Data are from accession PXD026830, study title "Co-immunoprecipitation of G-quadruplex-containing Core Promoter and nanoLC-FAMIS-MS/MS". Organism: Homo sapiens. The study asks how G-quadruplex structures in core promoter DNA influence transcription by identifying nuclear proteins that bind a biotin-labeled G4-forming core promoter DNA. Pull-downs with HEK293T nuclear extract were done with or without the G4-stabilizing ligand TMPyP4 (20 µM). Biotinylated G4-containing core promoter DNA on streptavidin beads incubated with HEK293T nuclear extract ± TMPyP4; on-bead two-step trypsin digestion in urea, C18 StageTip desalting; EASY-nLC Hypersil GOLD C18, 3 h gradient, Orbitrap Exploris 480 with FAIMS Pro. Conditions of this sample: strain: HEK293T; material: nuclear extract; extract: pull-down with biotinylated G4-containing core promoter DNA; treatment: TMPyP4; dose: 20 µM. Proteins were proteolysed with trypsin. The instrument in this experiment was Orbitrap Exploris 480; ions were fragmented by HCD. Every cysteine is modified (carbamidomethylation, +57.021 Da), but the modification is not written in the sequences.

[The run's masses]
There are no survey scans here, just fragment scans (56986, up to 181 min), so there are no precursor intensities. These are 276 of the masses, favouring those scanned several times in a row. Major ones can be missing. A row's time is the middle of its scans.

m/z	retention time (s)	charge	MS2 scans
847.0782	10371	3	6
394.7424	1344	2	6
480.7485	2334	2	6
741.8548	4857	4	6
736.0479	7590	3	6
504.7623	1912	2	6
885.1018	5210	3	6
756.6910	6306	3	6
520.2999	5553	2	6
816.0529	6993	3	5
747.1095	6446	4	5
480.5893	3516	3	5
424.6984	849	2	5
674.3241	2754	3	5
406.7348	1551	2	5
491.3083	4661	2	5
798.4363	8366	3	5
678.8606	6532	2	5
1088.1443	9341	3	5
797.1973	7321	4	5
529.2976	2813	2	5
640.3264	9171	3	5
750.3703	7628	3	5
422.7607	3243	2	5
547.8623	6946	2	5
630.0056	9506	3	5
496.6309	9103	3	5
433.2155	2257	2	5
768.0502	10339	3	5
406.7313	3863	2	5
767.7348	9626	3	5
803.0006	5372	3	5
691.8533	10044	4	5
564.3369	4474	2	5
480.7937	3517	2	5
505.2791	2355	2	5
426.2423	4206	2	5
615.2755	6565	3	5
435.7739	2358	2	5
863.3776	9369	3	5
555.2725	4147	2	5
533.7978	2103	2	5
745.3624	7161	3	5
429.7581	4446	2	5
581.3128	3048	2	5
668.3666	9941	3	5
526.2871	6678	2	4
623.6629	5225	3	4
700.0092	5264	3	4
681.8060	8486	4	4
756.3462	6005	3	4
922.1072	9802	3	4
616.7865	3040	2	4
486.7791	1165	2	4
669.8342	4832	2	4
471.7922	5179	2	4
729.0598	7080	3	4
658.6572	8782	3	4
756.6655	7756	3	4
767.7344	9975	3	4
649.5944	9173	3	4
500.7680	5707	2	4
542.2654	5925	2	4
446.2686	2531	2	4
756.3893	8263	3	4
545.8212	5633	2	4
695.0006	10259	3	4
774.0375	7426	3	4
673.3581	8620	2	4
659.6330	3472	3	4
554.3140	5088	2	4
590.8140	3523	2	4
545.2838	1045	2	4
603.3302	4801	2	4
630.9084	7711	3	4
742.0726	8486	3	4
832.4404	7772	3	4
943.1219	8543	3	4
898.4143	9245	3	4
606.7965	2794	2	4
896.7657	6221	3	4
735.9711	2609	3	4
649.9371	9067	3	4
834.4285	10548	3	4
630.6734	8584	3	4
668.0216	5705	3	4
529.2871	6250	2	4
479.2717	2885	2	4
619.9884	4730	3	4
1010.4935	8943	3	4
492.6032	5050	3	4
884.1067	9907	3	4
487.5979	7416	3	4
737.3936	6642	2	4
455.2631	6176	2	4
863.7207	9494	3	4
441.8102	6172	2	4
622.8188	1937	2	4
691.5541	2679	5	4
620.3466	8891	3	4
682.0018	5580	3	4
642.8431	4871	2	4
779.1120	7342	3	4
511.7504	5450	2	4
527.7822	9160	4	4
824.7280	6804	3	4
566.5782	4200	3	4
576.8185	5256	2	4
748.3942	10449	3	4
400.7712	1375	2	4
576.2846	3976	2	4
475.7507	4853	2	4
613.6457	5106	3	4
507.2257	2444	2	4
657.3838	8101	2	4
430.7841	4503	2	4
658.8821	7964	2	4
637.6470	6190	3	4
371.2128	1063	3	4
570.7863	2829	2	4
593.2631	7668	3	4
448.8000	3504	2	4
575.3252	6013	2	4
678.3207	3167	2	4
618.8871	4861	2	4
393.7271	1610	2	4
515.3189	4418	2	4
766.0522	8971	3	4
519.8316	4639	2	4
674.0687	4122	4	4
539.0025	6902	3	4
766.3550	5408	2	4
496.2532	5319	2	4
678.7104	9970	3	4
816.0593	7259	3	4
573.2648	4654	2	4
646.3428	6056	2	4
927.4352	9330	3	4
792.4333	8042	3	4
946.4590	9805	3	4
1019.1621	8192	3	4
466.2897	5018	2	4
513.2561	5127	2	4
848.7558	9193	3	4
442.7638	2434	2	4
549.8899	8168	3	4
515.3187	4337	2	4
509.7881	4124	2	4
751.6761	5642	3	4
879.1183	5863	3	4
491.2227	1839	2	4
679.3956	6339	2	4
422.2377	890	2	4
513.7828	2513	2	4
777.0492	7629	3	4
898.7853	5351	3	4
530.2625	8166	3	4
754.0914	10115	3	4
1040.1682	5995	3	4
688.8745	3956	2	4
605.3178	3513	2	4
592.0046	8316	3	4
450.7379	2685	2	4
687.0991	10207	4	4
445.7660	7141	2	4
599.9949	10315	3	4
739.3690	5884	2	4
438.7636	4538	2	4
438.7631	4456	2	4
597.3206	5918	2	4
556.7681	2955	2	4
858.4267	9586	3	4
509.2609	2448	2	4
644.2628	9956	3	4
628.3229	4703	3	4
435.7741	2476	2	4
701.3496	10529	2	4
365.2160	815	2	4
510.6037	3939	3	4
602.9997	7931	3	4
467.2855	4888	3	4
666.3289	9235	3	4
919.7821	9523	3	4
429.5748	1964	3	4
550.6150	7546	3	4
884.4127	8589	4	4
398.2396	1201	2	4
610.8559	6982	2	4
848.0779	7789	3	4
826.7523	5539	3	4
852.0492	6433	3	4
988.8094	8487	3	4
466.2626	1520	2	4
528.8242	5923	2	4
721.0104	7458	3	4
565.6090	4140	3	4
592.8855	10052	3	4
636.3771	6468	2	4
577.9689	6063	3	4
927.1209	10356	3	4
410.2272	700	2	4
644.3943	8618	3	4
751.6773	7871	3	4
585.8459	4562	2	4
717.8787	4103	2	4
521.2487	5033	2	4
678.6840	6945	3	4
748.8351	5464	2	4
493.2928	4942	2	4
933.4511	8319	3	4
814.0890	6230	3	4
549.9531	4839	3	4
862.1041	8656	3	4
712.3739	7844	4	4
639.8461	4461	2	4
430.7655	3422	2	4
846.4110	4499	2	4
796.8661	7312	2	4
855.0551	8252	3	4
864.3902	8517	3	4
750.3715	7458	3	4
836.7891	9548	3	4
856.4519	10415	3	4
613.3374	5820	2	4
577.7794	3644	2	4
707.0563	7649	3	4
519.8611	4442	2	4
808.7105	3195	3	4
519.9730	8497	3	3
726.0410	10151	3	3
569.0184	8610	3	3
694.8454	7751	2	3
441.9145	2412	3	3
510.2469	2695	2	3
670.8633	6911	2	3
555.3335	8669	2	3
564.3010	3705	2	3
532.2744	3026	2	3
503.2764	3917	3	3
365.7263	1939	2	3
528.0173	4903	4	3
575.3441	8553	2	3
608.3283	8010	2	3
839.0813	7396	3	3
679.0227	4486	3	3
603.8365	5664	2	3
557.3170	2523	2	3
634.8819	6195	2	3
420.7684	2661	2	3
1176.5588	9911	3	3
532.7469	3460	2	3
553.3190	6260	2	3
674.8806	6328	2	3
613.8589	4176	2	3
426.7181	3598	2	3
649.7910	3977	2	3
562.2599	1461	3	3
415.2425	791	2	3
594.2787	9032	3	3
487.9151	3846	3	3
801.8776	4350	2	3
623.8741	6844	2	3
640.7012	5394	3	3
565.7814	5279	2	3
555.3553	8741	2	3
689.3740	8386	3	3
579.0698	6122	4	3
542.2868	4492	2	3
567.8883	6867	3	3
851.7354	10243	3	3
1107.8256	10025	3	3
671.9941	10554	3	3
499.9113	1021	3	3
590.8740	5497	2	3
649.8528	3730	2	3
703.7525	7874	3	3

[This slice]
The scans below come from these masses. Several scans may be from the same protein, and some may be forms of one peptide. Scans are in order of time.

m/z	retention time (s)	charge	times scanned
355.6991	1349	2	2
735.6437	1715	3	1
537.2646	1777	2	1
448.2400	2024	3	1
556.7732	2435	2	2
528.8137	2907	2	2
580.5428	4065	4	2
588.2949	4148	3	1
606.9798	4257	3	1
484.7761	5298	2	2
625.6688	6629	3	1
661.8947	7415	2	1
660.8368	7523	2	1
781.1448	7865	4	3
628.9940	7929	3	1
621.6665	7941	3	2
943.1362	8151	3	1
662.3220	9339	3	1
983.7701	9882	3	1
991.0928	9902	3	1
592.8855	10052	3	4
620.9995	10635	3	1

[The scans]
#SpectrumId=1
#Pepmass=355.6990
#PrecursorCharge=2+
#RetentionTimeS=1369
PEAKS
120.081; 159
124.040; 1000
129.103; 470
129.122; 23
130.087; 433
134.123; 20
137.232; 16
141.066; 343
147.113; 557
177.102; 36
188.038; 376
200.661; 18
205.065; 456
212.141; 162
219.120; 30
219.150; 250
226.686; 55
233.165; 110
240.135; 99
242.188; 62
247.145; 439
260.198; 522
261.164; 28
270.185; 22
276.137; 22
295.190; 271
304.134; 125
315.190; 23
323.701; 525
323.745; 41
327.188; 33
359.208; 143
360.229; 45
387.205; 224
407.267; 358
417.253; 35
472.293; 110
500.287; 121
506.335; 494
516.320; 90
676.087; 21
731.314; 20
Top candidate: no reliable match

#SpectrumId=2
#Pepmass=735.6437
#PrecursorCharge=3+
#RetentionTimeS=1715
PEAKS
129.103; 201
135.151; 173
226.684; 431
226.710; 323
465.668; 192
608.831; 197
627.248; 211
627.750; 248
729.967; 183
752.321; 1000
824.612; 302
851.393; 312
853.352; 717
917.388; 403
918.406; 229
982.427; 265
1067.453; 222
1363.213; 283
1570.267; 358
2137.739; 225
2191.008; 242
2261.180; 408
Top candidate: AGNEKEEGETADTVGCCSLR and a sodium ion in place of a proton (+21.982 Da), position not fixed by the fragments
Probability correct: 40%
Other contenders: another sequence or form - 60%
Protein: DNA topoisomerase 1 (TOP1, P11387), if the peptide is right
Assigned peaks: b12^2 (627.248), b12^2 M+1 (627.750), precursor-17^3 (729.967), y6 (752.321), y7 (851.393), y15^2 (853.352), y16^2 (917.388), y9 (1067.453)

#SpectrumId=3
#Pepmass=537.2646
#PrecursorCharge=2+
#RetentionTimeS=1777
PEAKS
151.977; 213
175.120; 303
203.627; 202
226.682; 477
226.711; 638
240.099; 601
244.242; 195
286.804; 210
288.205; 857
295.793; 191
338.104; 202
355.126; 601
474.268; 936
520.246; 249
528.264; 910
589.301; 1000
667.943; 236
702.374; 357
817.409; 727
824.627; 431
Top candidate: QQDLDGELR
Probability correct: 99%
Other contenders: none close
Protein: Cell division cycle 5-like protein (CDC5L, Q99459)
Assigned peaks: y1 (175.120), b2-17 (240.099), y2 (288.205), b3-17 (355.126), y4 (474.268), precursor-18^2 (528.264), y5 (589.301), y6 (702.374), y7 (817.409)

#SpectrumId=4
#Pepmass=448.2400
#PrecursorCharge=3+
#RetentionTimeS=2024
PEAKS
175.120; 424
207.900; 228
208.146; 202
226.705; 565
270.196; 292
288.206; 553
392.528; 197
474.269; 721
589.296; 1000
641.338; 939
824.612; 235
Compared with scan 3, the neutral mass is about 269.18 Da heavier. The peaks in common include scan 3's y1, y2, y4 and y5.
Top candidate: LRQQDLDGELR
Probability correct: 99%
Other contenders: none close
Protein: Cell division cycle 5-like protein (CDC5L, Q99459)
Assigned peaks: y1 (175.120), b2 (270.196), y2 (288.206), y4 (474.269), y5 (589.296), b5 (641.338)

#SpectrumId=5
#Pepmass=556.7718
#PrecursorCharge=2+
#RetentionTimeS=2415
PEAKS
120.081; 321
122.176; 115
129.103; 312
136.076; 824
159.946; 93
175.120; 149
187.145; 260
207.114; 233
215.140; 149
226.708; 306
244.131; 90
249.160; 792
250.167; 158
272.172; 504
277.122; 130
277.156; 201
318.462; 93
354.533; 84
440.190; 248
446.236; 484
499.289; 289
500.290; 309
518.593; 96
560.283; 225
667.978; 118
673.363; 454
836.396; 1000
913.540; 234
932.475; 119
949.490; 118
Top candidate: YIM(+31.99)LNPSSR
Probability correct: 90%
Other contenders: none close
Protein: DNA topoisomerase 1 (TOP1, P11387)
Assigned peaks: Imm-Y (136.076), y1 (175.120), a2 (249.160), internal IM(+31.99) (277.122), b2 (277.156), b3 (440.190), y4 (446.236), y5 (560.283), y6 (673.363), y7 (836.396), y8-17 (932.475), y8 (949.490)

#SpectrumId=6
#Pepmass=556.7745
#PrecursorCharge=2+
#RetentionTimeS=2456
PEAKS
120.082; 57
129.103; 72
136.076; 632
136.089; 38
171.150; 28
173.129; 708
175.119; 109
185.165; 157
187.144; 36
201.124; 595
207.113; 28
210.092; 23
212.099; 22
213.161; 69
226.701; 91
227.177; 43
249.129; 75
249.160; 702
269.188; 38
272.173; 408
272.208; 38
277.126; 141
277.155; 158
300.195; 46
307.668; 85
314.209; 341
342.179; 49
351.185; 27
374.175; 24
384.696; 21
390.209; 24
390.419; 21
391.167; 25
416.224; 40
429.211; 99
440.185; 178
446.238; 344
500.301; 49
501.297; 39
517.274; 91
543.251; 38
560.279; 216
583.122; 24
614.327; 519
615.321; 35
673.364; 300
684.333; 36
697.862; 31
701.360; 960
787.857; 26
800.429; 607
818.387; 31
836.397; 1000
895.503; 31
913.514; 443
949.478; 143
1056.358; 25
The same precursor as scan 5. Recurring here: scan 5's b2, b3, y1, y4, y5, y6, y7 and y8.
Top candidate: YIM(+31.99)LNPSSR
Probability correct: 90%
Other contenders: none close
Protein: DNA topoisomerase 1 (TOP1, P11387)
Assigned peaks: Imm-Y (136.076), y1 (175.119), a2 (249.160), b2 (277.155), internal IM(+31.99)L (390.209), internal M(+31.99)LN (391.167), y4-17 (429.211), b3 (440.185), y4 (446.238), y5-17 (543.251), y5 (560.279), y6 (673.364), y7-18 (818.387), y7 (836.397), y8 (949.478)

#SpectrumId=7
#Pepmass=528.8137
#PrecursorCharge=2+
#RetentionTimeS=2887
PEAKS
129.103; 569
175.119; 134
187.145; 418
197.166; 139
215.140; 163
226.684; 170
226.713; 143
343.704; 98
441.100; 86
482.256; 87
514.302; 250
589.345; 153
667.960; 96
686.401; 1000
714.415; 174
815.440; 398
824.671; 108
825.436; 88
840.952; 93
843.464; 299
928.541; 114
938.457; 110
Top candidate: KIEPPGLFR
Probability correct: 99%
Other contenders: none close
Protein: DNA topoisomerase 1 (TOP1, P11387) (or a close relative)
Assigned peaks: y1 (175.119), y6^2 (343.704), y5 (589.345), y6 (686.401), y7 (815.440)

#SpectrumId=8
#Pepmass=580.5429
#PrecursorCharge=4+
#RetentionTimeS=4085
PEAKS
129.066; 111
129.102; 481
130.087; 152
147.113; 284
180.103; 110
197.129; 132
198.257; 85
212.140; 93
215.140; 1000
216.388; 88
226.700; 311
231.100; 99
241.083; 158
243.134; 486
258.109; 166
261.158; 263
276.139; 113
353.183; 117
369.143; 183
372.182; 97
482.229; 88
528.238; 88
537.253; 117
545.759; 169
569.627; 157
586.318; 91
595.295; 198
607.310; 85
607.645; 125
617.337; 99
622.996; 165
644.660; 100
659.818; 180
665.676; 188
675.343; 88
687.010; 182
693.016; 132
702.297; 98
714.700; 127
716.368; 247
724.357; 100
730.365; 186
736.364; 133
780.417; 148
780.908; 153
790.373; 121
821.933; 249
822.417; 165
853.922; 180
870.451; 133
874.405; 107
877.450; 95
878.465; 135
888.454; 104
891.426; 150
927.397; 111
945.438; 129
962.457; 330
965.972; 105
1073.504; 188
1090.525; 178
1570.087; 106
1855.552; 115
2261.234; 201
Top candidate: LEEQLM(+15.99)KLEVQATDREENK
Probability correct: 99%
Other contenders: none close
Protein: DNA topoisomerase 1 (TOP1, P11387)
Assigned peaks: y1-18 (129.102), y1-17 (130.087), y1 (147.113), a2 (215.140), b2 (243.134), internal EQ (258.109), y2 (261.158), internal M(+15.99)K (276.139), b3 (372.182), b4-18 (482.229), y9-17^2 (537.253), y9^2 (545.759), y14^3 (569.627), y10^2 (595.295), y15^3 (607.310), y15^3 M+1 (607.645), y11^2 (659.818), y5 (675.343), b17^3 (687.010), y17^3 (693.016), y12^2 (716.368), y13^2 (780.417), y6 (790.373), y14-64^2 (821.933), y14^2 (853.922), b7-18 (870.451), y7-17 (874.405), b7 (888.454), y7 (891.426), y8-17 (945.438), y8 (962.457), y16-17^2 (965.972), y9-17 (1073.504), y9 (1090.525)

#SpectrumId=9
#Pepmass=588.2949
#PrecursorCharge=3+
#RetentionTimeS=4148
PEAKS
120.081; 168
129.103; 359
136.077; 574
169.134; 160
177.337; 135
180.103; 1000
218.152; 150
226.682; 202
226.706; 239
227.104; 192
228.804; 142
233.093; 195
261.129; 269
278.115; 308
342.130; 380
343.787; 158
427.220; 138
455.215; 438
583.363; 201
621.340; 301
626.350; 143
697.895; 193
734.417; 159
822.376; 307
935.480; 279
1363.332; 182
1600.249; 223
Top candidate: IM(+15.99)PEDIIINCSKDAK
Probability correct: 90%
Other contenders: none close
Protein: DNA topoisomerase 1 (TOP1, P11387)
Assigned peaks: y1-18 (129.103), y2 (218.152), b2 (261.129), y7 (822.376), y8 (935.480)

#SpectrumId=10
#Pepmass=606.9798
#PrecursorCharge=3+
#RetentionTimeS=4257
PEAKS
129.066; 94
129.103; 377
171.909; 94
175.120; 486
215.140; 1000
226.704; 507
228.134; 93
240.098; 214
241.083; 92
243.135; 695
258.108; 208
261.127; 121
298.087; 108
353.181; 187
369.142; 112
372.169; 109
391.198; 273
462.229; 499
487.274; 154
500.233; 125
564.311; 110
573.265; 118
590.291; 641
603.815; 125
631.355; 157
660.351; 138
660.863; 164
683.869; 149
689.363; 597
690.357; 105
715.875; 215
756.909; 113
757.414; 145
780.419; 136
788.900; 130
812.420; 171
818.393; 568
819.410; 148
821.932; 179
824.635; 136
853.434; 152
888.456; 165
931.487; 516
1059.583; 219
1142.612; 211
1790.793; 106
Compared with scan 8, the neutral mass is about 500.22 Da lighter. The peaks in common include that scan's b2 and b7. Moved by the same mass, divided by the ion's charge: that scan's y5 to 175.120 (y1 here), y7 to 391.198 (y3 here), y8 to 462.229 (y4 here), y9 to 590.291 (y5 here), y14^2 to 603.815 (y10^2 here).
Top candidate: LEEQLM(+15.99)KLEVQATDR
Probability correct: 99%
Other contenders: none close
Protein: DNA topoisomerase 1 (TOP1, P11387)
Assigned peaks: y1 (175.120), a2 (215.140), internal VQ (228.134), internal EQ-18 (240.098), b2 (243.135), internal EQ (258.108), internal LM(+15.99) (261.127), b3 (372.169), y3 (391.198), y4 (462.229), b4 (500.233), y5-17 (573.265), y5 (590.291), y10^2 (603.815), y11^2 (660.351), y6 (689.363), y12-17^2 (715.875), y13-64^2 (756.909), y13-64^2 M+1 (757.414), y13^2 (788.900), y7 (818.393), y14^2 (853.434), b7 (888.456), y8 (931.487), y9 (1059.583)

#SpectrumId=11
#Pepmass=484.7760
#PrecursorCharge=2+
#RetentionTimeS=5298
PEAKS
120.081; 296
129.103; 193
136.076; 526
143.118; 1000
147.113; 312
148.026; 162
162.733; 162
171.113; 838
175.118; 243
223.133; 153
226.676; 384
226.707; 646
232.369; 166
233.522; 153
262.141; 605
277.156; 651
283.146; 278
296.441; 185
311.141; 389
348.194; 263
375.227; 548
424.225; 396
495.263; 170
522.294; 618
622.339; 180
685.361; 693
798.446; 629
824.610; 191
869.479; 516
Top candidate: VALYFIDK
Probability correct: 99%
Other contenders: none close
Protein: DNA topoisomerase 1 (TOP1, P11387) (or a close relative)
Assigned peaks: Imm-F (120.081), y1-18 (129.103), Imm-Y (136.076), a2 (143.118), y1 (147.113), b2 (171.113), y2 (262.141), internal LY (277.156), internal YF-28 (283.146), internal YF (311.141), internal ALY (348.194), y3 (375.227), internal LYF (424.225), internal ALYF (495.263), y4 (522.294), y5 (685.361), y6 (798.446), y7 (869.479)

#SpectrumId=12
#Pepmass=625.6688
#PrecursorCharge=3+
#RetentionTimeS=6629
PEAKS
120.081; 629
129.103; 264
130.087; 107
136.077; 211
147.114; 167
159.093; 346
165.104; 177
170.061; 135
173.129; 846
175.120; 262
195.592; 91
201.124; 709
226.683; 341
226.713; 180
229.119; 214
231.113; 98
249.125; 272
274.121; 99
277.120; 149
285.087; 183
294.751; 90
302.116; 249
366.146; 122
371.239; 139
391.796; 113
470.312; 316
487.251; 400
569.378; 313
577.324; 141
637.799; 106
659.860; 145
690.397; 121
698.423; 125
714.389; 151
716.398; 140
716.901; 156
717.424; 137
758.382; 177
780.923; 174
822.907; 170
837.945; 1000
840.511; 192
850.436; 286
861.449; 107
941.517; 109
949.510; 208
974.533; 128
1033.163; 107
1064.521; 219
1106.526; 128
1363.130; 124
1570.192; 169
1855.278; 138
Top candidate: not identified

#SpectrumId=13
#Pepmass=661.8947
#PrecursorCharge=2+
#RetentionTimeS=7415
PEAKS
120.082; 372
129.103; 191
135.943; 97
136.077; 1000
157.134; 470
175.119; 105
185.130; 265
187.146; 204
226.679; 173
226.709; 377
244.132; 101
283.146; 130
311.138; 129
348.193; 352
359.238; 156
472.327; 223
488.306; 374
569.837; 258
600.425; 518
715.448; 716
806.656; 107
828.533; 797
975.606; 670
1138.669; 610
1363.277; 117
Top candidate: ALYFIDKLALR
Probability correct: 99%
Other contenders: none close
Protein: DNA topoisomerase 1 (TOP1, P11387) (or a close relative)
Assigned peaks: Imm-F (120.082), Imm-Y (136.077), a2 (157.134), y1 (175.119), b2 (185.130), internal DK (244.132), internal YF-28 (283.146), internal YF (311.138), b3 (348.193), y3 (359.238), y4 (472.327), y8^2 (488.306), y9^2 (569.837), y5 (600.425), y6 (715.448), y7 (828.533), y8 (975.606), y9 (1138.669)

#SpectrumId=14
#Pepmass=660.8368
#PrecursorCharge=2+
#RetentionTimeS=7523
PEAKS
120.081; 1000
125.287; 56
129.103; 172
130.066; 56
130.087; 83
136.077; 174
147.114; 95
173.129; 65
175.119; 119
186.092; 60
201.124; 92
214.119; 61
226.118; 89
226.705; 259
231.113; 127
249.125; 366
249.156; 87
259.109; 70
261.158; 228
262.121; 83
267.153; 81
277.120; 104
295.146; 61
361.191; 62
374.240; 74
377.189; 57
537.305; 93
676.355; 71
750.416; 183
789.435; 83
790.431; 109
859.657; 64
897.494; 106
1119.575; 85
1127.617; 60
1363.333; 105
Top candidate: EFFFNVYINK
Probability correct: 99%
Other contenders: none close
Protein: Homeobox protein Hox-D11 (HOXD11, P31277) (or a close relative)
Assigned peaks: Imm-F (120.081), y1-18 (129.103), y1-17 (130.087), Imm-Y (136.077), y1 (147.114), internal NV (214.119), a2 (249.125), b2-18 (259.109), y2 (261.158), internal FN (262.121), b2 (277.120), internal FF (295.146), internal FNV (361.191), y3 (374.240), y4 (537.305), y6 (750.416), y7 (897.494)

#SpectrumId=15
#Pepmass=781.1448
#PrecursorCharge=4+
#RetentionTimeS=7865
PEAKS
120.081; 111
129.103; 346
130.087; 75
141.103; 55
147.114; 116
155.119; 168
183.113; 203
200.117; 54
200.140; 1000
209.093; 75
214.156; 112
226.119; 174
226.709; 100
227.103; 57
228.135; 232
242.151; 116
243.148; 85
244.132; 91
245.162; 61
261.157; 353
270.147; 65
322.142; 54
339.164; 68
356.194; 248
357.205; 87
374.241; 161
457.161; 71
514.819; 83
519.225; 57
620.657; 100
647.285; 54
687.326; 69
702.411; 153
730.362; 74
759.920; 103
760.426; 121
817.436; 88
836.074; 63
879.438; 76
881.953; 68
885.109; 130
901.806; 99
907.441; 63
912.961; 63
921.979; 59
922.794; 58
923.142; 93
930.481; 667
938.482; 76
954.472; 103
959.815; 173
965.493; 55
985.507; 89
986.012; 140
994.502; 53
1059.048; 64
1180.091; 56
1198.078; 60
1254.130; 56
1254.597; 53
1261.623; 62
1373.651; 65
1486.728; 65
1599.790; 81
Top candidate: NLQLFM(+15.99)ENKQPEDDLFDRLNTGILNK
Probability correct: 99%
Other contenders: none close
Protein: DNA topoisomerase 1 (TOP1, P11387)
Assigned peaks: Imm-F (120.081), y1-18 (129.103), y1-17 (130.087), y1 (147.114), a2 (200.140), internal PE-18 (209.093), internal LQ-28 (214.156), internal QP (226.119), internal PE (227.103), b2 (228.135), internal LQ (242.151), y2-18 (243.148), y2-17 (244.132), y2 (261.157), b3-17 (339.164), b3 (356.194), y3 (374.241), internal PEDD (457.161), y9^2 (514.819), internal M(+15.99)ENK (519.225), y16^3 (620.657), y12^2 (702.411), y13^2 (759.920), y13^2 M+1 (760.426), y14^2 (817.436), y21^3 (836.074), y15^2 (881.953), y22^3 (885.109), b15-18^2 (907.441), y16-17^2 (921.979), y23^3 (922.794), y16^2 (930.481), b24^3 (954.472), y24^3 (965.493), y17-18^2 (985.507), y17-17^2 (986.012), y17^2 (994.502), y20^2 (1180.091)

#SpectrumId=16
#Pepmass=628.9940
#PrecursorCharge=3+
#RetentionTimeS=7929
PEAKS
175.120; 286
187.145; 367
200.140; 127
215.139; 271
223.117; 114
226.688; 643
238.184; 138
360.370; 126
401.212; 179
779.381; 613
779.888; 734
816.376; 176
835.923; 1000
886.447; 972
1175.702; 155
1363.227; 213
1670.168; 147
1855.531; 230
Top candidate: ITISSLQDLTLYNPER with a sodium ion in place of a proton (+21.982 Da); the site is not settled
Probability correct: 40%
Other contenders: another sequence or form - 60%
Protein: Insulin-like growth factor 2 mRNA-binding protein 1 (IGF2BP1, Q9NZI8), if the peptide is right
Assigned peaks: y1 (175.120), a2 (187.145), b2 (215.139), y3 (401.212), y13^2 (779.381), y13^2 M+1 (779.888), y14^2 (835.923), y15^2 (886.447)

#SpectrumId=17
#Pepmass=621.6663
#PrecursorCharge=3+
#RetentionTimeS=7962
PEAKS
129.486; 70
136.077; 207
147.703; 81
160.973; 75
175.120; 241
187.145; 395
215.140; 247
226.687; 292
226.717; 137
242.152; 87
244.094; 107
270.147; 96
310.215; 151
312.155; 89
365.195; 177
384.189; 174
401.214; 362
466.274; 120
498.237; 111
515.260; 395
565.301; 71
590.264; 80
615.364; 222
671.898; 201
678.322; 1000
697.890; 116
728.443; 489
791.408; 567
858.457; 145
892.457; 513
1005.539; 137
Top candidate: ITISSLQDLTLYNPER
Probability correct: 99%
Other contenders: none close
Protein: Insulin-like growth factor 2 mRNA-binding protein 1 (IGF2BP1, Q9NZI8)
Assigned peaks: Imm-Y (136.077), y1 (175.120), a2 (187.145), b2 (215.140), internal LQ (242.152), internal QD (244.094), b3-18 (310.215), y3-17 (384.189), y3 (401.214), y4-17 (498.237), y4 (515.260), b6 (615.364), y5 (678.322), y6 (791.408), b8 (858.457), y7 (892.457), y8 (1005.539)

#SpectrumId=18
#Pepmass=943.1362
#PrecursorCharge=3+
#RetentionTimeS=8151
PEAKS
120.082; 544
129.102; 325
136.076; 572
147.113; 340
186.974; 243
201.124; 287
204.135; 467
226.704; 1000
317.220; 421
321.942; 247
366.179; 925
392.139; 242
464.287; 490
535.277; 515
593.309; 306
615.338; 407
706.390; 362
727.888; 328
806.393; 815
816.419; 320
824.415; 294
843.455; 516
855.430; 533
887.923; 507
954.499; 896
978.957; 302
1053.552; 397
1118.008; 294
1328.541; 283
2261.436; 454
Top candidate: VEHINLHPELDGQEYVVEFDFLGK
Probability correct: 99%
Other contenders: none close
Protein: DNA topoisomerase 1 (TOP1, P11387)
Assigned peaks: Imm-F (120.082), y1-18 (129.102), Imm-Y (136.076), y1 (147.113), a2 (201.124), y2 (204.135), y3 (317.220), b3 (366.179), y4 (464.287), b9^2 (535.277), b5 (593.309), b6 (706.390), b14^2 (806.393), b7 (843.455), y7 (855.430), b15^2 (887.923), y8 (954.499)

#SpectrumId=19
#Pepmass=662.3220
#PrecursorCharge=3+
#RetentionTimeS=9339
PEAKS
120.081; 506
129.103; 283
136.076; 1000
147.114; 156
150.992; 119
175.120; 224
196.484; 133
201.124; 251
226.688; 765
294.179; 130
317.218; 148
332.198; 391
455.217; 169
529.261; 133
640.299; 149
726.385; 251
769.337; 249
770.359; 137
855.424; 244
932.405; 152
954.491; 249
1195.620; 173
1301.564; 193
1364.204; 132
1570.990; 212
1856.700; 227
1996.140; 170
Relative to scan 18, this peptide measures about 842.44 Da lighter. The peaks in common include scan 18's y1, y3, y7 and y8.
Top candidate: PELDGQEYVVEFDFLGK
Probability correct: 99%
Other contenders: none close
Protein: DNA topoisomerase 1 (TOP1, P11387)
Assigned peaks: Imm-F (120.081), y1-18 (129.103), Imm-Y (136.076), y1 (147.114), y3 (317.218), b4 (455.217), b6 (640.299), y6 (726.385), b7 (769.337), y7 (855.424), b8 (932.405), y8 (954.491)

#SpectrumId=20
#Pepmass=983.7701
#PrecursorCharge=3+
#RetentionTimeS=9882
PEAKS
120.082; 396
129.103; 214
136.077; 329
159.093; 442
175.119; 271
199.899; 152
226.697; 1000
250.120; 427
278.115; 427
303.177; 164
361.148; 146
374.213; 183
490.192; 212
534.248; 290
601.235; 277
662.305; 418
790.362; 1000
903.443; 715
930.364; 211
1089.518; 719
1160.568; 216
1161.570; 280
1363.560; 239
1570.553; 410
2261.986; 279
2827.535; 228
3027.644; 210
Top candidate: NYTEIYFPDMQEEEAWLQQCAQR
Probability correct: 90%
Other contenders: none close
Protein: BEN domain-containing protein 3 (BEND3, Q5T5X7)
Assigned peaks: Imm-F (120.082), Imm-Y (136.077), Imm-W (159.093), y1 (175.119), a2 (250.120), b2 (278.115), y2 (303.177), b3-18 (361.148), y3 (374.213), b4-18 (490.192), y4 (534.248), y5 (662.305), y6 (790.362), y7 (903.443), y8 (1089.518), y9 (1160.568), y9 M+1 (1161.570)

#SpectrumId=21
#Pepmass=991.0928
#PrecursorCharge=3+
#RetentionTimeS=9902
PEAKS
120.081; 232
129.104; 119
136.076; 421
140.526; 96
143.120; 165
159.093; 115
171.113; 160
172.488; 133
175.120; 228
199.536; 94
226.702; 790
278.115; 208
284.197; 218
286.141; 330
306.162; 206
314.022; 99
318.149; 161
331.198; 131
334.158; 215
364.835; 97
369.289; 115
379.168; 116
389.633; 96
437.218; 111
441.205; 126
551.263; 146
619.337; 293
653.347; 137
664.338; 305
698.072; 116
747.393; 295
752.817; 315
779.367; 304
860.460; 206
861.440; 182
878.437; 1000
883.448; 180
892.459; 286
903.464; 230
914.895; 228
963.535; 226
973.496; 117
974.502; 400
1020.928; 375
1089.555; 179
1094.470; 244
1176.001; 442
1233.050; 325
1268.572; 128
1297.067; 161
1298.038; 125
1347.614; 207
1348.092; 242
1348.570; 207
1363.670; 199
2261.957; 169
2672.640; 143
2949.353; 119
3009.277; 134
Top candidate: NYTEIYFPDMQEEEAWLQQCAQR and a sodium ion in place of a proton (+21.982 Da), position not fixed by the fragments
Probability correct: 40%
Other contenders: another sequence or form - 60%
Protein: BEN domain-containing protein 3 (BEND3, Q5T5X7), if the peptide is right
Assigned peaks: Imm-F (120.081), Imm-Y (136.076), Imm-W (159.093), y1 (175.120), b2 (278.115), y14^2 (914.895), y16^2 (1020.928), y17^2 (1094.470), y18^2 (1176.001), y20^2 (1297.067)

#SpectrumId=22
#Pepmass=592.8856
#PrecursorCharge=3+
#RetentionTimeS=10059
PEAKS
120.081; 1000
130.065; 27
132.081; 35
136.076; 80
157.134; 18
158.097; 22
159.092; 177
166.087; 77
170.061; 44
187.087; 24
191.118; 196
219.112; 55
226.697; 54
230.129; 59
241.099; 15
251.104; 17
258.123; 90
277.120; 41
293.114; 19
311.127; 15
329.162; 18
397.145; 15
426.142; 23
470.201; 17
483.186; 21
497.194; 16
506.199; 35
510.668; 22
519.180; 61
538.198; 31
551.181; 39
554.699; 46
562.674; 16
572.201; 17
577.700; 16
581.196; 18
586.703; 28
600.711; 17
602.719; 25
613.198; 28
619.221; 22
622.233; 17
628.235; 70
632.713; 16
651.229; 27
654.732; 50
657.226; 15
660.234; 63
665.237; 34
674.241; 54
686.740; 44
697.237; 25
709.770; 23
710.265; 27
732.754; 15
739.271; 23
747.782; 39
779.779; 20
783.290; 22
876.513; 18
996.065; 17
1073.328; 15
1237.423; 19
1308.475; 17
Top candidate: FAWAIDM(+15.99)ADEDYEF with a calcium ion in place of two protons (+37.947 Da) (unlocalised)
Probability correct: 20%
Other contenders: FAW(+15.99)AIDMADEDYEF and a calcium ion in place of two protons (+37.947 Da), position not fixed by the fragments - 5%; another sequence or form - 75%
Protein: DNA topoisomerase 1 (TOP1, P11387), if the peptide is right
Assigned peaks for the leading candidate: Imm-F (120.081), Imm-Y (136.076), Imm-W (159.092), y1 (166.087), a2 (191.118), b2 (219.112), internal AW-28 (230.129), internal AW (258.123), y2-18 (277.120), internal YE (293.114), internal AWA (329.162), y8 (1073.328), y10-64 (1237.423)

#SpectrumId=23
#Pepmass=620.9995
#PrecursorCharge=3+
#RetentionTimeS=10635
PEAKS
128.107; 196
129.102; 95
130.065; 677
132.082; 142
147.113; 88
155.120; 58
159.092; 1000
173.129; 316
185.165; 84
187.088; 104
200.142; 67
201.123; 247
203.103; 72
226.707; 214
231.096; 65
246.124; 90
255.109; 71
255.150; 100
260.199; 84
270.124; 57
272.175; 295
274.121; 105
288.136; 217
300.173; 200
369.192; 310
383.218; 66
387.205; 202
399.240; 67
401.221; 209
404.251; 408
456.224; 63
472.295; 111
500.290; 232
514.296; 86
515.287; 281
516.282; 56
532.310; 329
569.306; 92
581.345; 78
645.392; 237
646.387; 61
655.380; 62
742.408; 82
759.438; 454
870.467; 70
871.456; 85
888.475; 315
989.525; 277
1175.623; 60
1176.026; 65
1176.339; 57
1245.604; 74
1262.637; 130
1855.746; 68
Top candidate: VTWLVSWTENIQGSIK
Probability correct: 99%
Other contenders: none close
Protein: DNA topoisomerase 1 (TOP1, P11387)
Assigned peaks: y1-18 (129.102), y1 (147.113), Imm-W (159.092), a2 (173.129), b2 (201.123), internal TE-28 (203.103), internal TE (231.096), internal SW-28 (246.124), y2 (260.199), internal TW-18 (270.124), internal WL-28 (272.175), internal SW (274.121), internal TW (288.136), internal WL (300.173), b3-18 (369.192), b3 (387.205), internal WLV (399.240), internal TWL (401.221), y4 (404.251), a4 (472.295), b4 (500.290), y5-18 (514.296), y5-17 (515.287), y5 (532.310), b5-18 (581.345), y6 (645.392), y7-17 (742.408), y7 (759.438), y8-18 (870.467), y8-17 (871.456), y8 (888.475), y9 (989.525), y10 (1175.623), y11-17 (1245.604), y11 (1262.637)

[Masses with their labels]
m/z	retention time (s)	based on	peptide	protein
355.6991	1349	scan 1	no label	-
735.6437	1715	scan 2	AGNEKEEGETADTVGCCSLR with a sodium ion in place of a proton (+21.982 Da); the site is not settled (only a guess)	TOP1, if the peptide is right
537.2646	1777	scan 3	QQDLDGELR	CDC5L
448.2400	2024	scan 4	LRQQDLDGELR	CDC5L
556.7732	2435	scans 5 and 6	YIM(+31.99)LNPSSR	TOP1
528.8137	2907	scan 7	KIEPPGLFR	TOP1 (or a close relative)
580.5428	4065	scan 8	LEEQLM(+15.99)KLEVQATDREENK	TOP1
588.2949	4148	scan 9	IM(+15.99)PEDIIINCSKDAK	TOP1
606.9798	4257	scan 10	LEEQLM(+15.99)KLEVQATDR	TOP1
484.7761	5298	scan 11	VALYFIDK	TOP1 (or a close relative)
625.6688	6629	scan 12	no label	-
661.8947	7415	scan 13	ALYFIDKLALR	TOP1 (or a close relative)
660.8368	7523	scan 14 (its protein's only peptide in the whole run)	EFFFNVYINK	HOXD11 (or a close relative) (rests on one peptide)
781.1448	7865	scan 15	NLQLFM(+15.99)ENKQPEDDLFDRLNTGILNK	TOP1
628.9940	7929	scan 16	ITISSLQDLTLYNPER, carrying a sodium ion in place of a proton (+21.982 Da) at an undetermined site (only a guess)	IGF2BP1, if the peptide is right
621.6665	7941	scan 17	ITISSLQDLTLYNPER	IGF2BP1
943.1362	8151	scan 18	VEHINLHPELDGQEYVVEFDFLGK	TOP1
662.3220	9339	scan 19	PELDGQEYVVEFDFLGK	TOP1
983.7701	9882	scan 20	NYTEIYFPDMQEEEAWLQQCAQR	BEND3
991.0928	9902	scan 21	NYTEIYFPDMQEEEAWLQQCAQR with a sodium ion in place of a proton (+21.982 Da) (unlocalised) (only a guess)	BEND3, if the peptide is right
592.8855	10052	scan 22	FAWAIDM(+15.99)ADEDYEF plus a calcium ion in place of two protons (+37.947 Da), site not determined (only a guess)	TOP1, if the peptide is right
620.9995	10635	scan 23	VTWLVSWTENIQGSIK	TOP1

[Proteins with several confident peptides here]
- Scans 3 and 4: 2 peptides of Cell division cycle 5-like protein (CDC5L, Q99459). These scans cover residues 242-252 of its 802 residues.
- Scans 5, 6, 7, 8, 9, 10, 11, 13, 15, 18, 19 and 23: 11 peptides of DNA topoisomerase 1 (TOP1, P11387). These scans cover residues 354-362, 377-391, 410-434, 477-488, 509-532, 550-575 and 694-712 of its 765 residues. 3 of the peptides could also come from a close relative. Scans 2 and 22 may belong here too.